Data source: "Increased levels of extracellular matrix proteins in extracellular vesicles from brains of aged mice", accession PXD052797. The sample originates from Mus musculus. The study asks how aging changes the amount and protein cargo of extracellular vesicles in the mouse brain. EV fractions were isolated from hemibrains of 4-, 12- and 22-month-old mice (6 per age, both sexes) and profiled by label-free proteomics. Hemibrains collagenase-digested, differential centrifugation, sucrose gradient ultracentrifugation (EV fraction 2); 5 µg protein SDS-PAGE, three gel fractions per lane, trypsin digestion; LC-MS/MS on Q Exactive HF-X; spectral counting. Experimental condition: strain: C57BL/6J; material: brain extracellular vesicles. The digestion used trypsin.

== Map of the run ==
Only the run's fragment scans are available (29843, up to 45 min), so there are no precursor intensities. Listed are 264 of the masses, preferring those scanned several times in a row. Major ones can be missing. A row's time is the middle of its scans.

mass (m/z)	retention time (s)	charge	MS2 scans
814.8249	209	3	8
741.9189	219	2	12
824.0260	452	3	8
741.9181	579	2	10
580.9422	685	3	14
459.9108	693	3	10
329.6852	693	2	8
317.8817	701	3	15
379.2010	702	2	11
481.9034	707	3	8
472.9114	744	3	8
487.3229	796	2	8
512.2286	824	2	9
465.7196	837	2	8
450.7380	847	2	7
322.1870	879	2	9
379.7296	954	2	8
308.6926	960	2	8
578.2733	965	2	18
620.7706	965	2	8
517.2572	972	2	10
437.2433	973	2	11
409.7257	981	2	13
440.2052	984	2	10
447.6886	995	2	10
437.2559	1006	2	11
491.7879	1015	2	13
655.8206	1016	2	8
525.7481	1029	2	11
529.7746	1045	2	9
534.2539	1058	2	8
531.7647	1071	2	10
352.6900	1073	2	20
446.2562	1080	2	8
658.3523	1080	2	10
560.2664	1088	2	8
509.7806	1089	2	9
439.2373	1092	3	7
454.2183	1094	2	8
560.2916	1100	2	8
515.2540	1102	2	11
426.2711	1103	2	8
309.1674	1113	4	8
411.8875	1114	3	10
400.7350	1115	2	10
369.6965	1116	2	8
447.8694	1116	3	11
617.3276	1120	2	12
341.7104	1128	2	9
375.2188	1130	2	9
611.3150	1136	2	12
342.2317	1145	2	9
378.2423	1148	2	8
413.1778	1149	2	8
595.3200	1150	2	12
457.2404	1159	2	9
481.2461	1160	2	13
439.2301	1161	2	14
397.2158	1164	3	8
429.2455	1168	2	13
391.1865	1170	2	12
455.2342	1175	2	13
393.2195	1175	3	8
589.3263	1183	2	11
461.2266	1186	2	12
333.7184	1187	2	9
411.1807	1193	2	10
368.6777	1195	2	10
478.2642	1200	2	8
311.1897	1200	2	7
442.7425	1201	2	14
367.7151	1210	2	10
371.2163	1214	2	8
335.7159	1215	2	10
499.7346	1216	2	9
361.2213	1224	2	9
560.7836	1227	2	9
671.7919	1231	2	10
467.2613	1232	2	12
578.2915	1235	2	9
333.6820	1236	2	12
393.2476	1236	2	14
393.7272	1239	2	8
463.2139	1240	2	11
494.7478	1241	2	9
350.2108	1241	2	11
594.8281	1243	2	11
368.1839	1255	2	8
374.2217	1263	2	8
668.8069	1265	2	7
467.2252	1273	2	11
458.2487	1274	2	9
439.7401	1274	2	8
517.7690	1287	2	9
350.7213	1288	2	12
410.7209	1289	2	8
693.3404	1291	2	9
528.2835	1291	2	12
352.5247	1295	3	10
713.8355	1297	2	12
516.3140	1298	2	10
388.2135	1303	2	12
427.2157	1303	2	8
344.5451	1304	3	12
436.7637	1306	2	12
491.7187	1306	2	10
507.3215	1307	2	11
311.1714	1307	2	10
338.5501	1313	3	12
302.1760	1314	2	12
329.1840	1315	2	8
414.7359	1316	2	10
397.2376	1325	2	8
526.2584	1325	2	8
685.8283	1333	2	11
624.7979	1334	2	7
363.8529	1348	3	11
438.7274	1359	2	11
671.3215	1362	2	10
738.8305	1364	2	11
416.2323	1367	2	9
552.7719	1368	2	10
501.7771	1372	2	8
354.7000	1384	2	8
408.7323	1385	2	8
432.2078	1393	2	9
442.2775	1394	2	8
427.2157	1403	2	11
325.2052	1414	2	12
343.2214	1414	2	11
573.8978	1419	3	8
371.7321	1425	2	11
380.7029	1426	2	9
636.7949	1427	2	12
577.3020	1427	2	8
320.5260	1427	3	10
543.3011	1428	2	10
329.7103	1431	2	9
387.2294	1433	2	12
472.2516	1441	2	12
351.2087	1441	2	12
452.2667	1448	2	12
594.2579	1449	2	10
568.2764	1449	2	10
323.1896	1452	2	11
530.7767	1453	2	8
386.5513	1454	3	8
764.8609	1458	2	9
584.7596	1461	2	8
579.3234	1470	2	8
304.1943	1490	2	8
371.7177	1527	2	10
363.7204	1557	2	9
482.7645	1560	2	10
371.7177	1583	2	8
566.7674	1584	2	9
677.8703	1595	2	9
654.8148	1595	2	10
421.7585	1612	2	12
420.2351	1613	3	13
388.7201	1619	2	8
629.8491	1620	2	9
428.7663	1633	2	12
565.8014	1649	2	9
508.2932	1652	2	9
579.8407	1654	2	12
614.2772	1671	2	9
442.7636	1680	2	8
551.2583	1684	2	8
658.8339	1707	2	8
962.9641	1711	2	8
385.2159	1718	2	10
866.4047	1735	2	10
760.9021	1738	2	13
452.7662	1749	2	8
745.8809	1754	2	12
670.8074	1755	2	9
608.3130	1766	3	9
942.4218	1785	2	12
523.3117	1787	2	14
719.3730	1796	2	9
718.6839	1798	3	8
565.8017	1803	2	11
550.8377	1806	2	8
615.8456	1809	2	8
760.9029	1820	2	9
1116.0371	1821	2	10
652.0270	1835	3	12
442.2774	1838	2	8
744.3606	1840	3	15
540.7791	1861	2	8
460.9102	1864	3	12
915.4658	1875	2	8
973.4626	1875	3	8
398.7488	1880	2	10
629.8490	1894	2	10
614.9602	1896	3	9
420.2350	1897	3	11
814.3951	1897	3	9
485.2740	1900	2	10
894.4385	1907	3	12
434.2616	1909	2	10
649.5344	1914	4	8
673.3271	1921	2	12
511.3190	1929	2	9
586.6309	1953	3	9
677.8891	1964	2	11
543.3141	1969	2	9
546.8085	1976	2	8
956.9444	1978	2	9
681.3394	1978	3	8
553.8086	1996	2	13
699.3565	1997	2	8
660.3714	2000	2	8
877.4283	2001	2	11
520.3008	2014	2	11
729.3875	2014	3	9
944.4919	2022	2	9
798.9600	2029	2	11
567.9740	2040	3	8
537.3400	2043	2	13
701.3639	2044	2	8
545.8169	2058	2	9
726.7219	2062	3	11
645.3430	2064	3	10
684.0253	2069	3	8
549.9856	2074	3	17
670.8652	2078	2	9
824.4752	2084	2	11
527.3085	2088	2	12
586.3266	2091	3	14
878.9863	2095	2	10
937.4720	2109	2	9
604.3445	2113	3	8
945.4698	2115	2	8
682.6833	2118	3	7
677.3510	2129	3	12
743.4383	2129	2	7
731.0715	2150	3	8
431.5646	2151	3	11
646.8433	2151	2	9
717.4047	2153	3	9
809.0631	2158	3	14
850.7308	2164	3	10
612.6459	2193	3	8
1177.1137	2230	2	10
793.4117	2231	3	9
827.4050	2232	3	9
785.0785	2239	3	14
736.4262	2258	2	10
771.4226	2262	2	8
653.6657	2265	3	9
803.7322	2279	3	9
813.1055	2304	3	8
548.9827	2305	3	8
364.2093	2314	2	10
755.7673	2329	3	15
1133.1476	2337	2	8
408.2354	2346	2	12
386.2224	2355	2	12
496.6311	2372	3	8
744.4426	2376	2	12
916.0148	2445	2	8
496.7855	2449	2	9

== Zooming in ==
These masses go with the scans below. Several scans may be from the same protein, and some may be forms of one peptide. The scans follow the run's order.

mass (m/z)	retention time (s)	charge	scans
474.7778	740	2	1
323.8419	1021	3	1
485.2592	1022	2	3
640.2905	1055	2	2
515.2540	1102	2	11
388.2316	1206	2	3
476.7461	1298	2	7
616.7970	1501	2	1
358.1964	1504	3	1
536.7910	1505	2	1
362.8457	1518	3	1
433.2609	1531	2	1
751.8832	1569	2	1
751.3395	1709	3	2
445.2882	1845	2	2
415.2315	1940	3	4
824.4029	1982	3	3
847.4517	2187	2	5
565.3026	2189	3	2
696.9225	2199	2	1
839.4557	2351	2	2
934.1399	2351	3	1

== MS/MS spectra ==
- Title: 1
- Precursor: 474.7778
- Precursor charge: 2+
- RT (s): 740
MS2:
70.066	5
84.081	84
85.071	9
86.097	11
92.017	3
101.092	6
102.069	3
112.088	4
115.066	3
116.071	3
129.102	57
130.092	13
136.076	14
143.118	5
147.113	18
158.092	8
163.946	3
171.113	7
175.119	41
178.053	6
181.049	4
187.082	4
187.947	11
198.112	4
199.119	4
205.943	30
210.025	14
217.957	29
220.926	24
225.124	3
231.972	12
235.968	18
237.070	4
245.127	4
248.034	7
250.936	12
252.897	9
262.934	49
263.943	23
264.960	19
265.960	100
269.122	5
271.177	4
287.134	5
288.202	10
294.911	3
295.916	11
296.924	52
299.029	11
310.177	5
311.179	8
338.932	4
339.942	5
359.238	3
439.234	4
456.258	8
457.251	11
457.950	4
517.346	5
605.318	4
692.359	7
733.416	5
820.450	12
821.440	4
What each peak is:
imm K-NH3 84.081
imm L/I 86.097
imm R-NH3 112.088
y(1)-H2O 129.102
y(1) 147.113
y(4) 517.346
y(6) 733.416
y(7) 820.450
Proposed peptide: KSSETLRK [0.90]
Protein: 2',3'-cyclic-nucleotide 3'-phosphodiesterase (Cnp, P16330)

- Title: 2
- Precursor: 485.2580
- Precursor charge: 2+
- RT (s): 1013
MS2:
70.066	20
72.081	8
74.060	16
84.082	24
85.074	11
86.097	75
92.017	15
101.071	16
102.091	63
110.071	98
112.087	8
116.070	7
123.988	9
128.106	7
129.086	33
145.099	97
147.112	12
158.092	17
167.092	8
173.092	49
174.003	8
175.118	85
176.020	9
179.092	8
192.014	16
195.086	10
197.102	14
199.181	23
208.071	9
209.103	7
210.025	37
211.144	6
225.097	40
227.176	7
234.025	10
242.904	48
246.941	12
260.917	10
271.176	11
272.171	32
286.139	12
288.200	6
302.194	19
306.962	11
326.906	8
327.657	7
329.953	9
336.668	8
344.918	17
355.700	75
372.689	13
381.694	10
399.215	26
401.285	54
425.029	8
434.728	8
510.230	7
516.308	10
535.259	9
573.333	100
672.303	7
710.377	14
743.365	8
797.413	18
What each peak is:
a(1) 74.060
imm L/I 86.097
imm H 110.071
imm R-NH3 112.087
a(2) 145.099
y(1)-NH3 158.092
internal HG-CO 167.092
b(2) 173.092
y(1) 175.118
internal HG 195.086
internal SH-CO 197.102
internal LI-CO 199.181
internal SH 225.097
internal LI 227.176
y(2)-NH3 271.176
internal GDL 286.139
y(2) 288.200
y(6) 2+ 355.700
y(7) 2+ 399.215
y(3) 401.285
y(8) 2+ 434.728
y(4) 516.308
y(5) 573.333
y(7) 797.413
Proposed peptide: TASHGDLIR [0.99]
Protein: Seizure 6-like protein 2 (Sez6l2, Q4V9Z5)

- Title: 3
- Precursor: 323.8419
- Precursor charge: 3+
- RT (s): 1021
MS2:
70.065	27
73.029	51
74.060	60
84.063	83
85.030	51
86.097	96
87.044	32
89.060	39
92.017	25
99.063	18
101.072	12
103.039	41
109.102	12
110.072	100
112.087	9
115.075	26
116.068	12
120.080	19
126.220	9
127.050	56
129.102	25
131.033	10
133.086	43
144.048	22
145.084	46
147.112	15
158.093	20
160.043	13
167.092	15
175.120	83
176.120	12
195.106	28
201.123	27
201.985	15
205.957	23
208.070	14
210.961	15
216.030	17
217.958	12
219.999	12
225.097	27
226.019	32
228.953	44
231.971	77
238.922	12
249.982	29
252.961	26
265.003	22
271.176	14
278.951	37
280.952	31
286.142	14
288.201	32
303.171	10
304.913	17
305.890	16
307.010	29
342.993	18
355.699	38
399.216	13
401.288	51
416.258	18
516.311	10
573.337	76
Same neutral mass as scan 2, in a different charge state and at about the same time. The peaks in common include scan 2's y(1), y(2), y(3), y(4), y(5), y(6) 2+ and y(7) 2+.
What each peak is:
a(1) 74.060
imm L/I 86.097
imm H 110.072
imm R-NH3 112.087
y(1)-NH3 158.093
y(1) 175.120
y(2)-NH3 271.176
y(2) 288.201
y(6) 2+ 355.699
y(7) 2+ 399.216
y(3) 401.288
y(4) 516.311
y(5) 573.337
Proposed peptide: TASHGDLIR [0.99]
Protein: Seizure 6-like protein 2 (Sez6l2, Q4V9Z5)

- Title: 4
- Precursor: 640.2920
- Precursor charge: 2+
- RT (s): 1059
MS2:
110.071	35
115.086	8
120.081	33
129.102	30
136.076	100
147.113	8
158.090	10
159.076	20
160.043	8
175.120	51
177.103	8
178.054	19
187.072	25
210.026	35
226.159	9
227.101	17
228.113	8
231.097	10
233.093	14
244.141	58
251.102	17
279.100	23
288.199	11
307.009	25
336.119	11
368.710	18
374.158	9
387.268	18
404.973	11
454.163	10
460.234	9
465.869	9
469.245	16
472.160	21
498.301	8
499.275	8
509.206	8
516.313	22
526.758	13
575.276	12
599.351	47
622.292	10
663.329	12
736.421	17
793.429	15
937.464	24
What each peak is:
imm H 110.071
imm Y 136.076
y(1)-NH3 158.090
y(1) 175.120
a(2) 251.102
b(2) 279.100
y(2) 288.199
b(3) 336.119
y(3) 387.268
y(4)-H2O 498.301
y(4) 516.313
y(5)-CH4SO 599.351
y(7)-CH4SO 793.429
Proposed peptide: YDGSGHM[Oxidation]EVLR [0.99]
Protein: Prolow-density lipoprotein receptor-related protein 1 (Lrp1, Q91ZX7)

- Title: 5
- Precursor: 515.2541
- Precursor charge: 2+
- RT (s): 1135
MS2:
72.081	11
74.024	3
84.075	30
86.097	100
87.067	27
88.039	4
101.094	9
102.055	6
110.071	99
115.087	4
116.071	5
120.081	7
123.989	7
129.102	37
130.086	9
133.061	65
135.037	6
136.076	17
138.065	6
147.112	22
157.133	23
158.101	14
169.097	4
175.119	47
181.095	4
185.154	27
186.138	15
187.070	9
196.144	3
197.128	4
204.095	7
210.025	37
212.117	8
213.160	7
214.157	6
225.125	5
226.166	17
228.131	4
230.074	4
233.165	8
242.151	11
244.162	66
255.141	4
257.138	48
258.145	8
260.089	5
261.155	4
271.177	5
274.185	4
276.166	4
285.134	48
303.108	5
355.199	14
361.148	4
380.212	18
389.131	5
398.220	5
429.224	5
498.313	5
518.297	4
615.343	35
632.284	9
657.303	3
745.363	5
What each peak is:
imm L/I 86.097
imm D 88.039
imm E 102.055
imm H 110.071
imm F 120.081
y(1)-H2O 129.102
y(1)-NH3 130.086
y(1) 147.112
internal FI-CO 233.165
y(2) 244.162
a(2) 257.138
internal ISG 258.145
internal FI 261.155
b(2) 285.134
y(3)-H2O 355.199
b(3)-H2O 380.212
b(3) 398.220
y(6) 632.284
b(6) 657.303
y(7) 745.363
Proposed peptide: HFISGDEPK [0.99]
Protein: 2',3'-cyclic-nucleotide 3'-phosphodiesterase (Cnp, P16330)

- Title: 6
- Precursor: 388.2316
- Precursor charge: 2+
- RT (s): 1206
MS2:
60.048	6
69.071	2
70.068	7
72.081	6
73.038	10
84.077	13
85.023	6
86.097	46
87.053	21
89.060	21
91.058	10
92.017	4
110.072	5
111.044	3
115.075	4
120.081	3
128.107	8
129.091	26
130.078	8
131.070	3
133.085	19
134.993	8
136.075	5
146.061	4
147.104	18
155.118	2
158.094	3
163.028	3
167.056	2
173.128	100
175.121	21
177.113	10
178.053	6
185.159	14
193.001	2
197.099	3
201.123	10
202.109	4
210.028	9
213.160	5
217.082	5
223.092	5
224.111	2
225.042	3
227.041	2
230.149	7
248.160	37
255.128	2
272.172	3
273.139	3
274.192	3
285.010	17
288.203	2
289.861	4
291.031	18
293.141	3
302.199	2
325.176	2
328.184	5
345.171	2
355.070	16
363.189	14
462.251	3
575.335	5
What each peak is:
imm V 72.081
imm L/I 86.097
a(2) 173.128
b(2) 201.123
y(2)-H2O 230.149
y(2) 248.160
internal IVD 328.184
y(3)-H2O 345.171
y(3) 363.189
y(4) 462.251
y(5) 575.335
Proposed peptide: SIIVDTK [0.90]
Protein: Prolow-density lipoprotein receptor-related protein 1 (Lrp1, Q91ZX7)

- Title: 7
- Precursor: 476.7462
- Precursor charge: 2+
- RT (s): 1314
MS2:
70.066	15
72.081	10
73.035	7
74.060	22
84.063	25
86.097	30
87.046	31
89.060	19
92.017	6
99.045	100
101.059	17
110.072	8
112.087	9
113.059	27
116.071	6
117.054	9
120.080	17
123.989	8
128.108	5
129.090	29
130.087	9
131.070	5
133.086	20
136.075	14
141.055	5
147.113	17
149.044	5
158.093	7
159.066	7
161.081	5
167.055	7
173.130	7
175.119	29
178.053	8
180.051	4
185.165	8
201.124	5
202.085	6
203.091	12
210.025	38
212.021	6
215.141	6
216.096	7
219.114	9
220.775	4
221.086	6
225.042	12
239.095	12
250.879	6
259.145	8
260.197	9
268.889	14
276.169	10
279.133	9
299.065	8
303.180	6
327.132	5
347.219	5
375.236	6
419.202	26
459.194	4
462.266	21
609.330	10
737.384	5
What each peak is:
imm V 72.081
a(1) 74.060
imm R-NH3 112.087
imm F 120.080
y(1)-NH3 158.093
y(1) 175.119
b(2) 216.096
y(2)-NH3 259.145
y(2) 276.169
b(3)-NH3 327.132
y(3) 375.236
y(4) 462.266
y(5) 609.330
y(6) 737.384
Proposed peptide: TNQFSVTR [0.99]
Protein: Endoplasmic reticulum-Golgi intermediate compartment protein 3 (Ergic3, Q9CQE7)

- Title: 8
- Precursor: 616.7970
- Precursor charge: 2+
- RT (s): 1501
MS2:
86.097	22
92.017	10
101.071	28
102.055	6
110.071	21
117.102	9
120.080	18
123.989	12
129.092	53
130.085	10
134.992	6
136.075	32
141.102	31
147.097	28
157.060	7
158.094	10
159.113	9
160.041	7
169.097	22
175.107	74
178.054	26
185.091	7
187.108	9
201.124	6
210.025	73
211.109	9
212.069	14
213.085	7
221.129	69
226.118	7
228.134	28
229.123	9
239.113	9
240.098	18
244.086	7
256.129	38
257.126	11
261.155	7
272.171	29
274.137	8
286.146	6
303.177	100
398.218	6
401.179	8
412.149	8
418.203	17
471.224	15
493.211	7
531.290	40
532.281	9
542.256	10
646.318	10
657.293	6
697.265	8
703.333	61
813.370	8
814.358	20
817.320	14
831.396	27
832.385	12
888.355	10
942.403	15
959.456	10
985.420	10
What each peak is:
imm L/I 86.097
imm Q 101.071
b(2)-H2O 157.060
y(1)-NH3 158.094
b(3)-H2O 256.129
b(3) 274.137
y(3)-NH3 286.146
y(3) 303.177
y(4)-NH3 401.179
y(4) 418.203
y(9)-H2O 2+ 471.224
y(5) 531.290
y(6) 646.318
y(7) 703.333
y(8)-H2O 813.370
y(8)-NH3 814.358
y(8) 831.396
y(9) 959.456
Proposed peptide: SSVQQGDLDGAR [0.99]
Protein: Trafficking regulator of GLUT4 1 (Trarg1, Q8C838)

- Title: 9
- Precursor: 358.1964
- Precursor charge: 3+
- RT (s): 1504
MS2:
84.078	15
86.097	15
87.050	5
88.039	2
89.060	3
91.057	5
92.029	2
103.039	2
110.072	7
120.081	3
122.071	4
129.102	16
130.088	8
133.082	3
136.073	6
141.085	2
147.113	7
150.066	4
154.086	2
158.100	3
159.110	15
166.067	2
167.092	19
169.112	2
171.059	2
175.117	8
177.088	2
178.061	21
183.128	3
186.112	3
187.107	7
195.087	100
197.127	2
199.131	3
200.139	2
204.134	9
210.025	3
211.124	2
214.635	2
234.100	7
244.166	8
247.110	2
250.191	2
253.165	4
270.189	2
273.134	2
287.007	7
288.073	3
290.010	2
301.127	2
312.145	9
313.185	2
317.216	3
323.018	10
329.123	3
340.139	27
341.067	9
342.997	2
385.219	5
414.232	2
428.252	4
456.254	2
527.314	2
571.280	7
What each peak is:
imm L/I 86.097
imm D 88.039
y(1)-H2O 129.102
y(1)-NH3 130.088
y(1) 147.113
y(3) 2+ 159.110
y(2)-NH3 187.107
y(2) 204.134
b(2)-NH3 253.165
b(2) 270.189
y(3) 317.216
b(3) 385.219
y(4)-NH3 414.232
b(4) 456.254
b(5) 571.280
Proposed peptide: LRDADANLGK [0.99]
Protein: Vesicle transport through interaction with t-SNAREs homolog 1A (Vti1a, O89116)

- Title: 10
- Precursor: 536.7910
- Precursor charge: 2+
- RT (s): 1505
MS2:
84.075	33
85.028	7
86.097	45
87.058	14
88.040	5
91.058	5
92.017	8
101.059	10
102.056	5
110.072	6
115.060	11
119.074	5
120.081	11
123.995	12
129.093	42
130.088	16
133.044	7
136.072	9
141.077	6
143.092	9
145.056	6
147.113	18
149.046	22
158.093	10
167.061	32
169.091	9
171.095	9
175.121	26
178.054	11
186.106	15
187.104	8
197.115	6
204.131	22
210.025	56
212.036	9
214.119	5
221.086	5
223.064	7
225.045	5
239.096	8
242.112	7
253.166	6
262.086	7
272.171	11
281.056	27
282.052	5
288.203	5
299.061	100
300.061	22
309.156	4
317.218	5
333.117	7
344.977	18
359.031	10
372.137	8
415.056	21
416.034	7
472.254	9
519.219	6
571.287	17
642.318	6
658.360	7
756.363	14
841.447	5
Same neutral mass as scan 9, in a different charge state and at about the same time. Shared peaks include scan 9's b(5), y(1), y(2) and y(3).
What each peak is:
imm L/I 86.097
imm D 88.040
y(1)-NH3 130.088
y(1) 147.113
y(2) 204.131
b(2)-NH3 253.166
y(3) 317.218
b(5) 571.287
b(6) 642.318
b(7) 756.363
Proposed peptide: LRDADANLGK [0.99]
Protein: Vesicle transport through interaction with t-SNAREs homolog 1A (Vti1a, O89116)

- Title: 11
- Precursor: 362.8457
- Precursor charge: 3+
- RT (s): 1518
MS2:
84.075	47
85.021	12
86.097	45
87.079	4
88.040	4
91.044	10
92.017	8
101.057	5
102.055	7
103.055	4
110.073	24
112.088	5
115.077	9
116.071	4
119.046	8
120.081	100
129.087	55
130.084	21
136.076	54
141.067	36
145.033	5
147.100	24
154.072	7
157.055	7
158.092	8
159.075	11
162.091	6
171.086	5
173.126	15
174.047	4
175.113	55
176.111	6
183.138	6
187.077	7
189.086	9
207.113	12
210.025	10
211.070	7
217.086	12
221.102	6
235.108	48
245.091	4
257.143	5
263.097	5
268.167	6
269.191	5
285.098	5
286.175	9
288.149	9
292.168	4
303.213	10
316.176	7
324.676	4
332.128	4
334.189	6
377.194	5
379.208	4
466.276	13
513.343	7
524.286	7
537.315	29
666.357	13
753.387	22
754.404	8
What each peak is:
imm D 88.040
imm E 102.055
imm R-NH3 112.088
imm F 120.081
imm Y 136.076
y(1)-NH3 158.092
a(2) 159.075
y(2) 303.213
y(5)-H2O 2+ 324.676
y(6) 2+ 377.194
y(3) 466.276
y(4) 537.315
y(5) 666.357
y(6) 753.387
Proposed peptide: ADFSEAYKR [0.99]
Protein: 2',3'-cyclic-nucleotide 3'-phosphodiesterase (Cnp, P16330)

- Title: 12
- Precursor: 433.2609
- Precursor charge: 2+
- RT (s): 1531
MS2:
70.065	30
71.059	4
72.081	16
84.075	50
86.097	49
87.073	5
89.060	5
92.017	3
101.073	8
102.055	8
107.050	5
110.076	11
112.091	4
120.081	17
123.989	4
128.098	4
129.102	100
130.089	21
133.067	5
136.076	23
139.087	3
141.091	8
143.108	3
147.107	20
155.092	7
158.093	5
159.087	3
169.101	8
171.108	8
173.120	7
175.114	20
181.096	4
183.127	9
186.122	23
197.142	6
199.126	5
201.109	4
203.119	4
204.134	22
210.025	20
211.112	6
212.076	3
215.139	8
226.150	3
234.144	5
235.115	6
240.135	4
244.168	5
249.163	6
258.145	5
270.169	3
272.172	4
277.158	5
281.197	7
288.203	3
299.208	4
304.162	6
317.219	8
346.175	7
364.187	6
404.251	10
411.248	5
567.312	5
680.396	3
What each peak is:
imm L/I 86.097
y(1)-H2O 129.102
imm Y 136.076
b(2) 186.122
y(2) 204.134
internal SLG-H2O 240.135
internal SLG 258.145
b(3)-H2O 281.197
b(3) 299.208
y(3) 317.219
internal LYS-H2O 346.175
internal LYS 364.187
y(4) 404.251
y(5) 567.312
y(6) 680.396
Proposed peptide: GKLYSLGK [0.99]
Protein: 2',3'-cyclic-nucleotide 3'-phosphodiesterase (Cnp, P16330)

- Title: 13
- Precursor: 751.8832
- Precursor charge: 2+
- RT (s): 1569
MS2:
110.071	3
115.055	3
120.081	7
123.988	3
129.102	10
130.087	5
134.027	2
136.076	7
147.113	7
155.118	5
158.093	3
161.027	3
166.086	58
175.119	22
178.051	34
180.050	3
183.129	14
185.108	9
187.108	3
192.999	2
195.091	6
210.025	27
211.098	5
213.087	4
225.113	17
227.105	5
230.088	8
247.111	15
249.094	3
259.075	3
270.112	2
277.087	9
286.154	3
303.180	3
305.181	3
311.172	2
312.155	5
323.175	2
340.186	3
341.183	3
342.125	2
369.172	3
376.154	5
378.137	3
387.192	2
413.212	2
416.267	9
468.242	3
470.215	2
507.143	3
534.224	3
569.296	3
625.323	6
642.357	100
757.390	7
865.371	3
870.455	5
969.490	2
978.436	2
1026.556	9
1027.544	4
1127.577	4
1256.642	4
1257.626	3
What each peak is:
y(1)-NH3 158.093
y(1) 175.119
b(2) 247.111
y(2)-NH3 286.154
y(2) 303.180
b(3)-CH4SO 312.155
internal PEI 340.186
b(3) 376.154
y(3) 416.267
b(5) 534.224
b(6)-CH4SO 569.296
y(5)-NH3 625.323
y(5) 642.357
y(6) 757.390
y(7) 870.455
y(9) 1026.556
y(11) 1256.642
Proposed peptide: VM[Oxidation]ETGVIDPEIQR [0.99]
Protein: Contactin-associated protein 1 (Cntnap1, O54991)

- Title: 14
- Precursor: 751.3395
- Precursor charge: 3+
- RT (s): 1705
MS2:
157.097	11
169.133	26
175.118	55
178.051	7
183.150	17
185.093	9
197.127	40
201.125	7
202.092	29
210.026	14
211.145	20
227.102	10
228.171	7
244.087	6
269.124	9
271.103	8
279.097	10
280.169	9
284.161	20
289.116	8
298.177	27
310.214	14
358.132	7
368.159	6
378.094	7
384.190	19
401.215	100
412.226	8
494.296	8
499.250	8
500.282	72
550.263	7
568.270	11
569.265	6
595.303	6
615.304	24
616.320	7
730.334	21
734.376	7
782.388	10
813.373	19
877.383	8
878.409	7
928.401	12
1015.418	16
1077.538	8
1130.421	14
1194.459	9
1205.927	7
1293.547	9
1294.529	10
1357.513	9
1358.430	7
What each peak is:
internal SP-CO 157.097
internal PV-CO 169.133
y(1) 175.118
internal PL-CO 183.150
internal SP 185.093
internal PV 197.127
internal LS 201.125
internal PL 211.145
internal PE 227.102
b(4)-H2O 271.103
internal YD 279.097
internal SPV 284.161
b(4) 289.116
internal SPL 298.177
internal PVI 310.214
b(5)-H2O 368.159
internal DM[Oxidation]D 378.094
y(3)-NH3 384.190
y(3) 401.215
internal PLSPV 494.296
b(6) 499.250
y(4) 500.282
b(7)-H2O 568.270
y(5) 615.304
y(6) 730.334
y(7)-CH4SO 813.373
y(7) 877.383
y(8)-CH4SO 928.401
y(10) 1194.459
y(11) 1357.513
Proposed peptide: SGGSPLSPVIYDSDM[Oxidation]DDVPER [0.99]
Protein: Seizure 6-like protein 2 (Sez6l2, Q4V9Z5)

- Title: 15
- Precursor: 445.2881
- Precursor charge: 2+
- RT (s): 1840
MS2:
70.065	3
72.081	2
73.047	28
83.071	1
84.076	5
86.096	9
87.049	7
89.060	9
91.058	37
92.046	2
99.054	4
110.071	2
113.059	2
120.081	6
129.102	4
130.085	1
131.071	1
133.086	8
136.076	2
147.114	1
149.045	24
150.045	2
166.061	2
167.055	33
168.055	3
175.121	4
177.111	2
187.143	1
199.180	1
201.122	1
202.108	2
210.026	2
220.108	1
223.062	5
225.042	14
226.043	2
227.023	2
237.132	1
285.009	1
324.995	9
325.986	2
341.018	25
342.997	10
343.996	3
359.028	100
What each peak is: none made
Proposed peptide: none found

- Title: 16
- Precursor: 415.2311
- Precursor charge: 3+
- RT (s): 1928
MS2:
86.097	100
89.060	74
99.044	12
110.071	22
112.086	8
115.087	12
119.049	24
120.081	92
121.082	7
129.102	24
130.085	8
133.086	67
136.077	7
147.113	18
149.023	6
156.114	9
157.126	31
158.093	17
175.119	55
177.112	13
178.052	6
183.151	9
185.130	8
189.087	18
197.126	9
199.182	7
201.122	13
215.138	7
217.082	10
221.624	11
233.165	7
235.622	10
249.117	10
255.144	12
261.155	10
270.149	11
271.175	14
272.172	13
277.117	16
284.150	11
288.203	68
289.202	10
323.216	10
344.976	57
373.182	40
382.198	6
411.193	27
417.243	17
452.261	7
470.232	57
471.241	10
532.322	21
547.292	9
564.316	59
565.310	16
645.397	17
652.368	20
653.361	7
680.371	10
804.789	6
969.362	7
What each peak is:
imm L/I 86.097
imm R-NH3 112.086
imm F 120.081
imm F 13C 121.082
y(1)-NH3 158.093
y(1) 175.119
a(2) 189.087
b(2) 217.082
b(4) 2+ 235.622
y(2)-NH3 271.175
internal FE 277.117
b(5) 2+ 284.150
y(2) 288.203
b(3) 373.182
y(3) 417.243
b(4) 470.232
y(4)-NH3 547.292
y(4) 564.316
b(6) 680.371
Proposed peptide: SERPPIFEIR [0.99]
Protein: Prolow-density lipoprotein receptor-related protein 1 (Lrp1, Q91ZX7)

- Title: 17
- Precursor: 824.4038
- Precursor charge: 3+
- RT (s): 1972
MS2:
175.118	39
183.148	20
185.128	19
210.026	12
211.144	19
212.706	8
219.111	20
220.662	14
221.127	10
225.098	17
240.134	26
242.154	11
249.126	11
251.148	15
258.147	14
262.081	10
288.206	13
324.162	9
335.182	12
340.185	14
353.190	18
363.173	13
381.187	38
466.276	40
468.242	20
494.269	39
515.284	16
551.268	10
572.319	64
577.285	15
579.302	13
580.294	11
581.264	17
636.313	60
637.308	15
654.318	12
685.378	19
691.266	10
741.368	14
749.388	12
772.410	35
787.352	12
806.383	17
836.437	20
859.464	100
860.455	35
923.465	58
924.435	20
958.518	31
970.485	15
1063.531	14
What each peak is:
y(1) 175.118
internal SLG-H2O 240.134
internal SLG 258.147
y(2) 288.206
internal PLE 340.185
internal PLEQ 468.242
y(6)-CH4SO 572.319
y(5) 579.302
y(6) 636.313
b(7) 741.368
y(7) 749.388
y(8) 836.437
y(9)-CH4SO 859.464
y(9) 923.465
b(9) 970.485
Proposed peptide: GSEKPLEQTFANM[Oxidation]VSSLGSGM[Oxidation]IR [0.90]
Protein: Phosphatidylinositol-3-phosphatase SAC1 (Sacm1l, Q9EP69)

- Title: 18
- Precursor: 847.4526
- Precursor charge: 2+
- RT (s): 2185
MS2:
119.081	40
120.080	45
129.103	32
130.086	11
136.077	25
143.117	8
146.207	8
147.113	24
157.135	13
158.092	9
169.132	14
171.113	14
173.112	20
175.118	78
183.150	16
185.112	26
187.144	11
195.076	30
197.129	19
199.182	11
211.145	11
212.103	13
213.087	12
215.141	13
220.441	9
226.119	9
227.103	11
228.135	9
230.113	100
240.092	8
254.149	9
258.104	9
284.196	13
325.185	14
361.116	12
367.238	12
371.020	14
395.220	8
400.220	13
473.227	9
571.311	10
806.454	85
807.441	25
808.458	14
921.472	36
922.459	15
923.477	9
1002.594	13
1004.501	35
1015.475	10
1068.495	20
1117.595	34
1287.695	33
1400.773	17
What each peak is:
imm F 120.080
y(1)-NH3 158.092
y(1) 175.118
b(2)-H2O 212.103
b(2)-NH3 213.087
b(2) 230.113
internal LGL 284.196
b(3)-H2O 325.185
y(7)-NH3 2+ 395.220
b(4) 400.220
y(7) 806.454
y(8) 921.472
y(9) 1068.495
y(10)-CH4SO 1117.595
y(12)-CH4SO 1287.695
Proposed peptide: TQLGLLM[Oxidation]DGFNSLLR [0.90]
Protein: Phosphatidylinositol-3-phosphatase SAC1 (Sacm1l, Q9EP69)

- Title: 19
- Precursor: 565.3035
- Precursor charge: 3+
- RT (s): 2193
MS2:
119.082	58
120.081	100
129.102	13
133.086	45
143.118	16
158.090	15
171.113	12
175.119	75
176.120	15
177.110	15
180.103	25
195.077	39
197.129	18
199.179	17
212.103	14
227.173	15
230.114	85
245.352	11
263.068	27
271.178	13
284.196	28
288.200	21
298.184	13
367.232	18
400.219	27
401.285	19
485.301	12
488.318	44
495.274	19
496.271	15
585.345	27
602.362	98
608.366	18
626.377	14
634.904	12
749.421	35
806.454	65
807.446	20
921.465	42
Same neutral mass as scan 18, at another charge and at about the same time. Recurring here: scan 18's b(2), b(4), y(1), y(7) and y(8).
What each peak is:
imm F 120.081
internal LG-CO 143.118
y(1)-NH3 158.090
internal LG 171.113
y(1) 175.119
internal LL-CO 199.179
b(2)-H2O 212.103
internal LL 227.173
b(2) 230.114
internal M[Oxidation]D 263.068
y(2)-NH3 271.178
internal LGL 284.196
y(2) 288.200
b(4) 400.219
y(3) 401.285
y(4) 488.318
b(5)-NH3 496.271
y(5)-NH3 585.345
y(5) 602.362
b(6)-H2O 608.366
b(6) 626.377
y(6) 749.421
y(7) 806.454
y(8) 921.465
Proposed peptide: TQLGLLM[Oxidation]DGFNSLLR [0.99]
Protein: Phosphatidylinositol-3-phosphatase SAC1 (Sacm1l, Q9EP69)

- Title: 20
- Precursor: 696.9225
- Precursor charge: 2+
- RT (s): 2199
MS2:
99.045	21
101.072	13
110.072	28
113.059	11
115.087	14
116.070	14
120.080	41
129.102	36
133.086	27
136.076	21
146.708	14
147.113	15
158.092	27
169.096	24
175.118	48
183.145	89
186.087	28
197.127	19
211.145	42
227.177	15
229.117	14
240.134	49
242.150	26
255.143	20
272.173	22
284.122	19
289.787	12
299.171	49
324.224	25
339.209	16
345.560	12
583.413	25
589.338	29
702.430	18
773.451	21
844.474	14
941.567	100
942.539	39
What each peak is:
a(2) 101.072
imm F 120.080
y(1)-NH3 158.092
y(1) 175.118
internal PAA 240.134
b(3) 242.150
y(2)-NH3 255.143
y(2) 272.173
b(4) 339.209
y(5) 589.338
y(6) 702.430
y(7) 773.451
y(9) 941.567
Proposed peptide: AGLPLPAALAFVPR [0.99]
Protein: E3 ubiquitin-protein ligase HECTD3 (Hectd3, Q3U487)

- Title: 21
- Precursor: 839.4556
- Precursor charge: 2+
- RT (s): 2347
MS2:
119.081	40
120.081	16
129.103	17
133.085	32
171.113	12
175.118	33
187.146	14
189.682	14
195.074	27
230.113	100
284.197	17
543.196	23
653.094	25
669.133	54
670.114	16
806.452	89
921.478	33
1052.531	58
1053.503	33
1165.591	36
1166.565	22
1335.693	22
Against scan 19, this peptide measures about 15.99 Da lighter. The peaks in common include scan 19's b(2), y(1), y(7) and y(8).
What each peak is:
imm F 120.081
internal LG 171.113
y(1) 175.118
b(2) 230.113
internal LGL 284.197
y(7) 806.452
y(8) 921.478
y(9) 1052.531
y(10) 1165.591
y(12) 1335.693
Proposed peptide: TQLGLLMDGFNSLLR [0.99]
Protein: Phosphatidylinositol-3-phosphatase SAC1 (Sacm1l, Q9EP69)

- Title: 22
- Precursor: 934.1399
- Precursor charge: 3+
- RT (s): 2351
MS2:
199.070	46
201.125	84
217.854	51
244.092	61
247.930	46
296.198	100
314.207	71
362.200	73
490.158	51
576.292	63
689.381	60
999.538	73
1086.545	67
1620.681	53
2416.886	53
What each peak is:
b(2) 201.125
internal DQ 244.092
b(3)-H2O 296.198
b(3) 314.207
y(4) 362.200
y(6) 576.292
y(7) 689.381
y(10) 1086.545
Proposed peptide: LSILLDQVAEM[Oxidation]QDELSYFLVDSAGK [0.90]
Protein: Phosphatidylinositol-3-phosphatase SAC1 (Sacm1l, Q9EP69)

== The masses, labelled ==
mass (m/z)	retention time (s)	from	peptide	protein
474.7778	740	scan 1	KSSETLRK	Cnp
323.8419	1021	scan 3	TASHGDLIR	Sez6l2
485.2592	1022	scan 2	TASHGDLIR	Sez6l2
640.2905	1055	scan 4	YDGSGHM[Oxidation]EVLR	Lrp1
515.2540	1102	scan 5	HFISGDEPK	Cnp
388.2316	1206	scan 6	SIIVDTK	Lrp1
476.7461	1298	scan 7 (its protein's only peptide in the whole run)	TNQFSVTR	Ergic3 (rests on one peptide)
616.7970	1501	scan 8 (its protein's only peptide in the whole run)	SSVQQGDLDGAR	Trarg1 (rests on one peptide)
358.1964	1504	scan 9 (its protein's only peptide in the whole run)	LRDADANLGK	Vti1a (rests on one peptide)
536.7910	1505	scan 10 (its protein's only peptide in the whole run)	LRDADANLGK	Vti1a (rests on one peptide)
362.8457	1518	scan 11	ADFSEAYKR	Cnp
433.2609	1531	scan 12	GKLYSLGK	Cnp
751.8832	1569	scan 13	VM[Oxidation]ETGVIDPEIQR	Cntnap1
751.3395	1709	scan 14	SGGSPLSPVIYDSDM[Oxidation]DDVPER	Sez6l2
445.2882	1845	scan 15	not assigned	-
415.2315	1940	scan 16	SERPPIFEIR	Lrp1
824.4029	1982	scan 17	GSEKPLEQTFANM[Oxidation]VSSLGSGM[Oxidation]IR	Sacm1l
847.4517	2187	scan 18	TQLGLLM[Oxidation]DGFNSLLR	Sacm1l
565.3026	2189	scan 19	TQLGLLM[Oxidation]DGFNSLLR	Sacm1l
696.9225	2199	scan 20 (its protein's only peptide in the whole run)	AGLPLPAALAFVPR	Hectd3 (rests on one peptide)
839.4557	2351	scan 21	TQLGLLMDGFNSLLR	Sacm1l
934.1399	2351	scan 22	LSILLDQVAEM[Oxidation]QDELSYFLVDSAGK	Sacm1l

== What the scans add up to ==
- Scans 1, 5, 11 and 12: 4 peptides of 2',3'-cyclic-nucleotide 3'-phosphodiesterase (Cnp, P16330). These scans cover residues 94-102, 196-203, 224-232 and 369-376 of its 420 residues.
- Scans 2, 3 and 14: 2 peptides of Seizure 6-like protein 2 (Sez6l2, Q4V9Z5). These scans cover residues 408-428 and 656-664 of its 910 residues.
- Scans 4, 6 and 16: 3 peptides of Prolow-density lipoprotein receptor-related protein 1 (Lrp1, Q91ZX7). These scans cover residues 785-794, 1464-1474 and 3182-3188 of its 4545 residues.
- Scans 17, 18, 19, 21 and 22: 3 peptides of Phosphatidylinositol-3-phosphatase SAC1 (Sacm1l, Q9EP69). These scans cover residues 312-334, 352-376 and 466-480 of its 587 residues.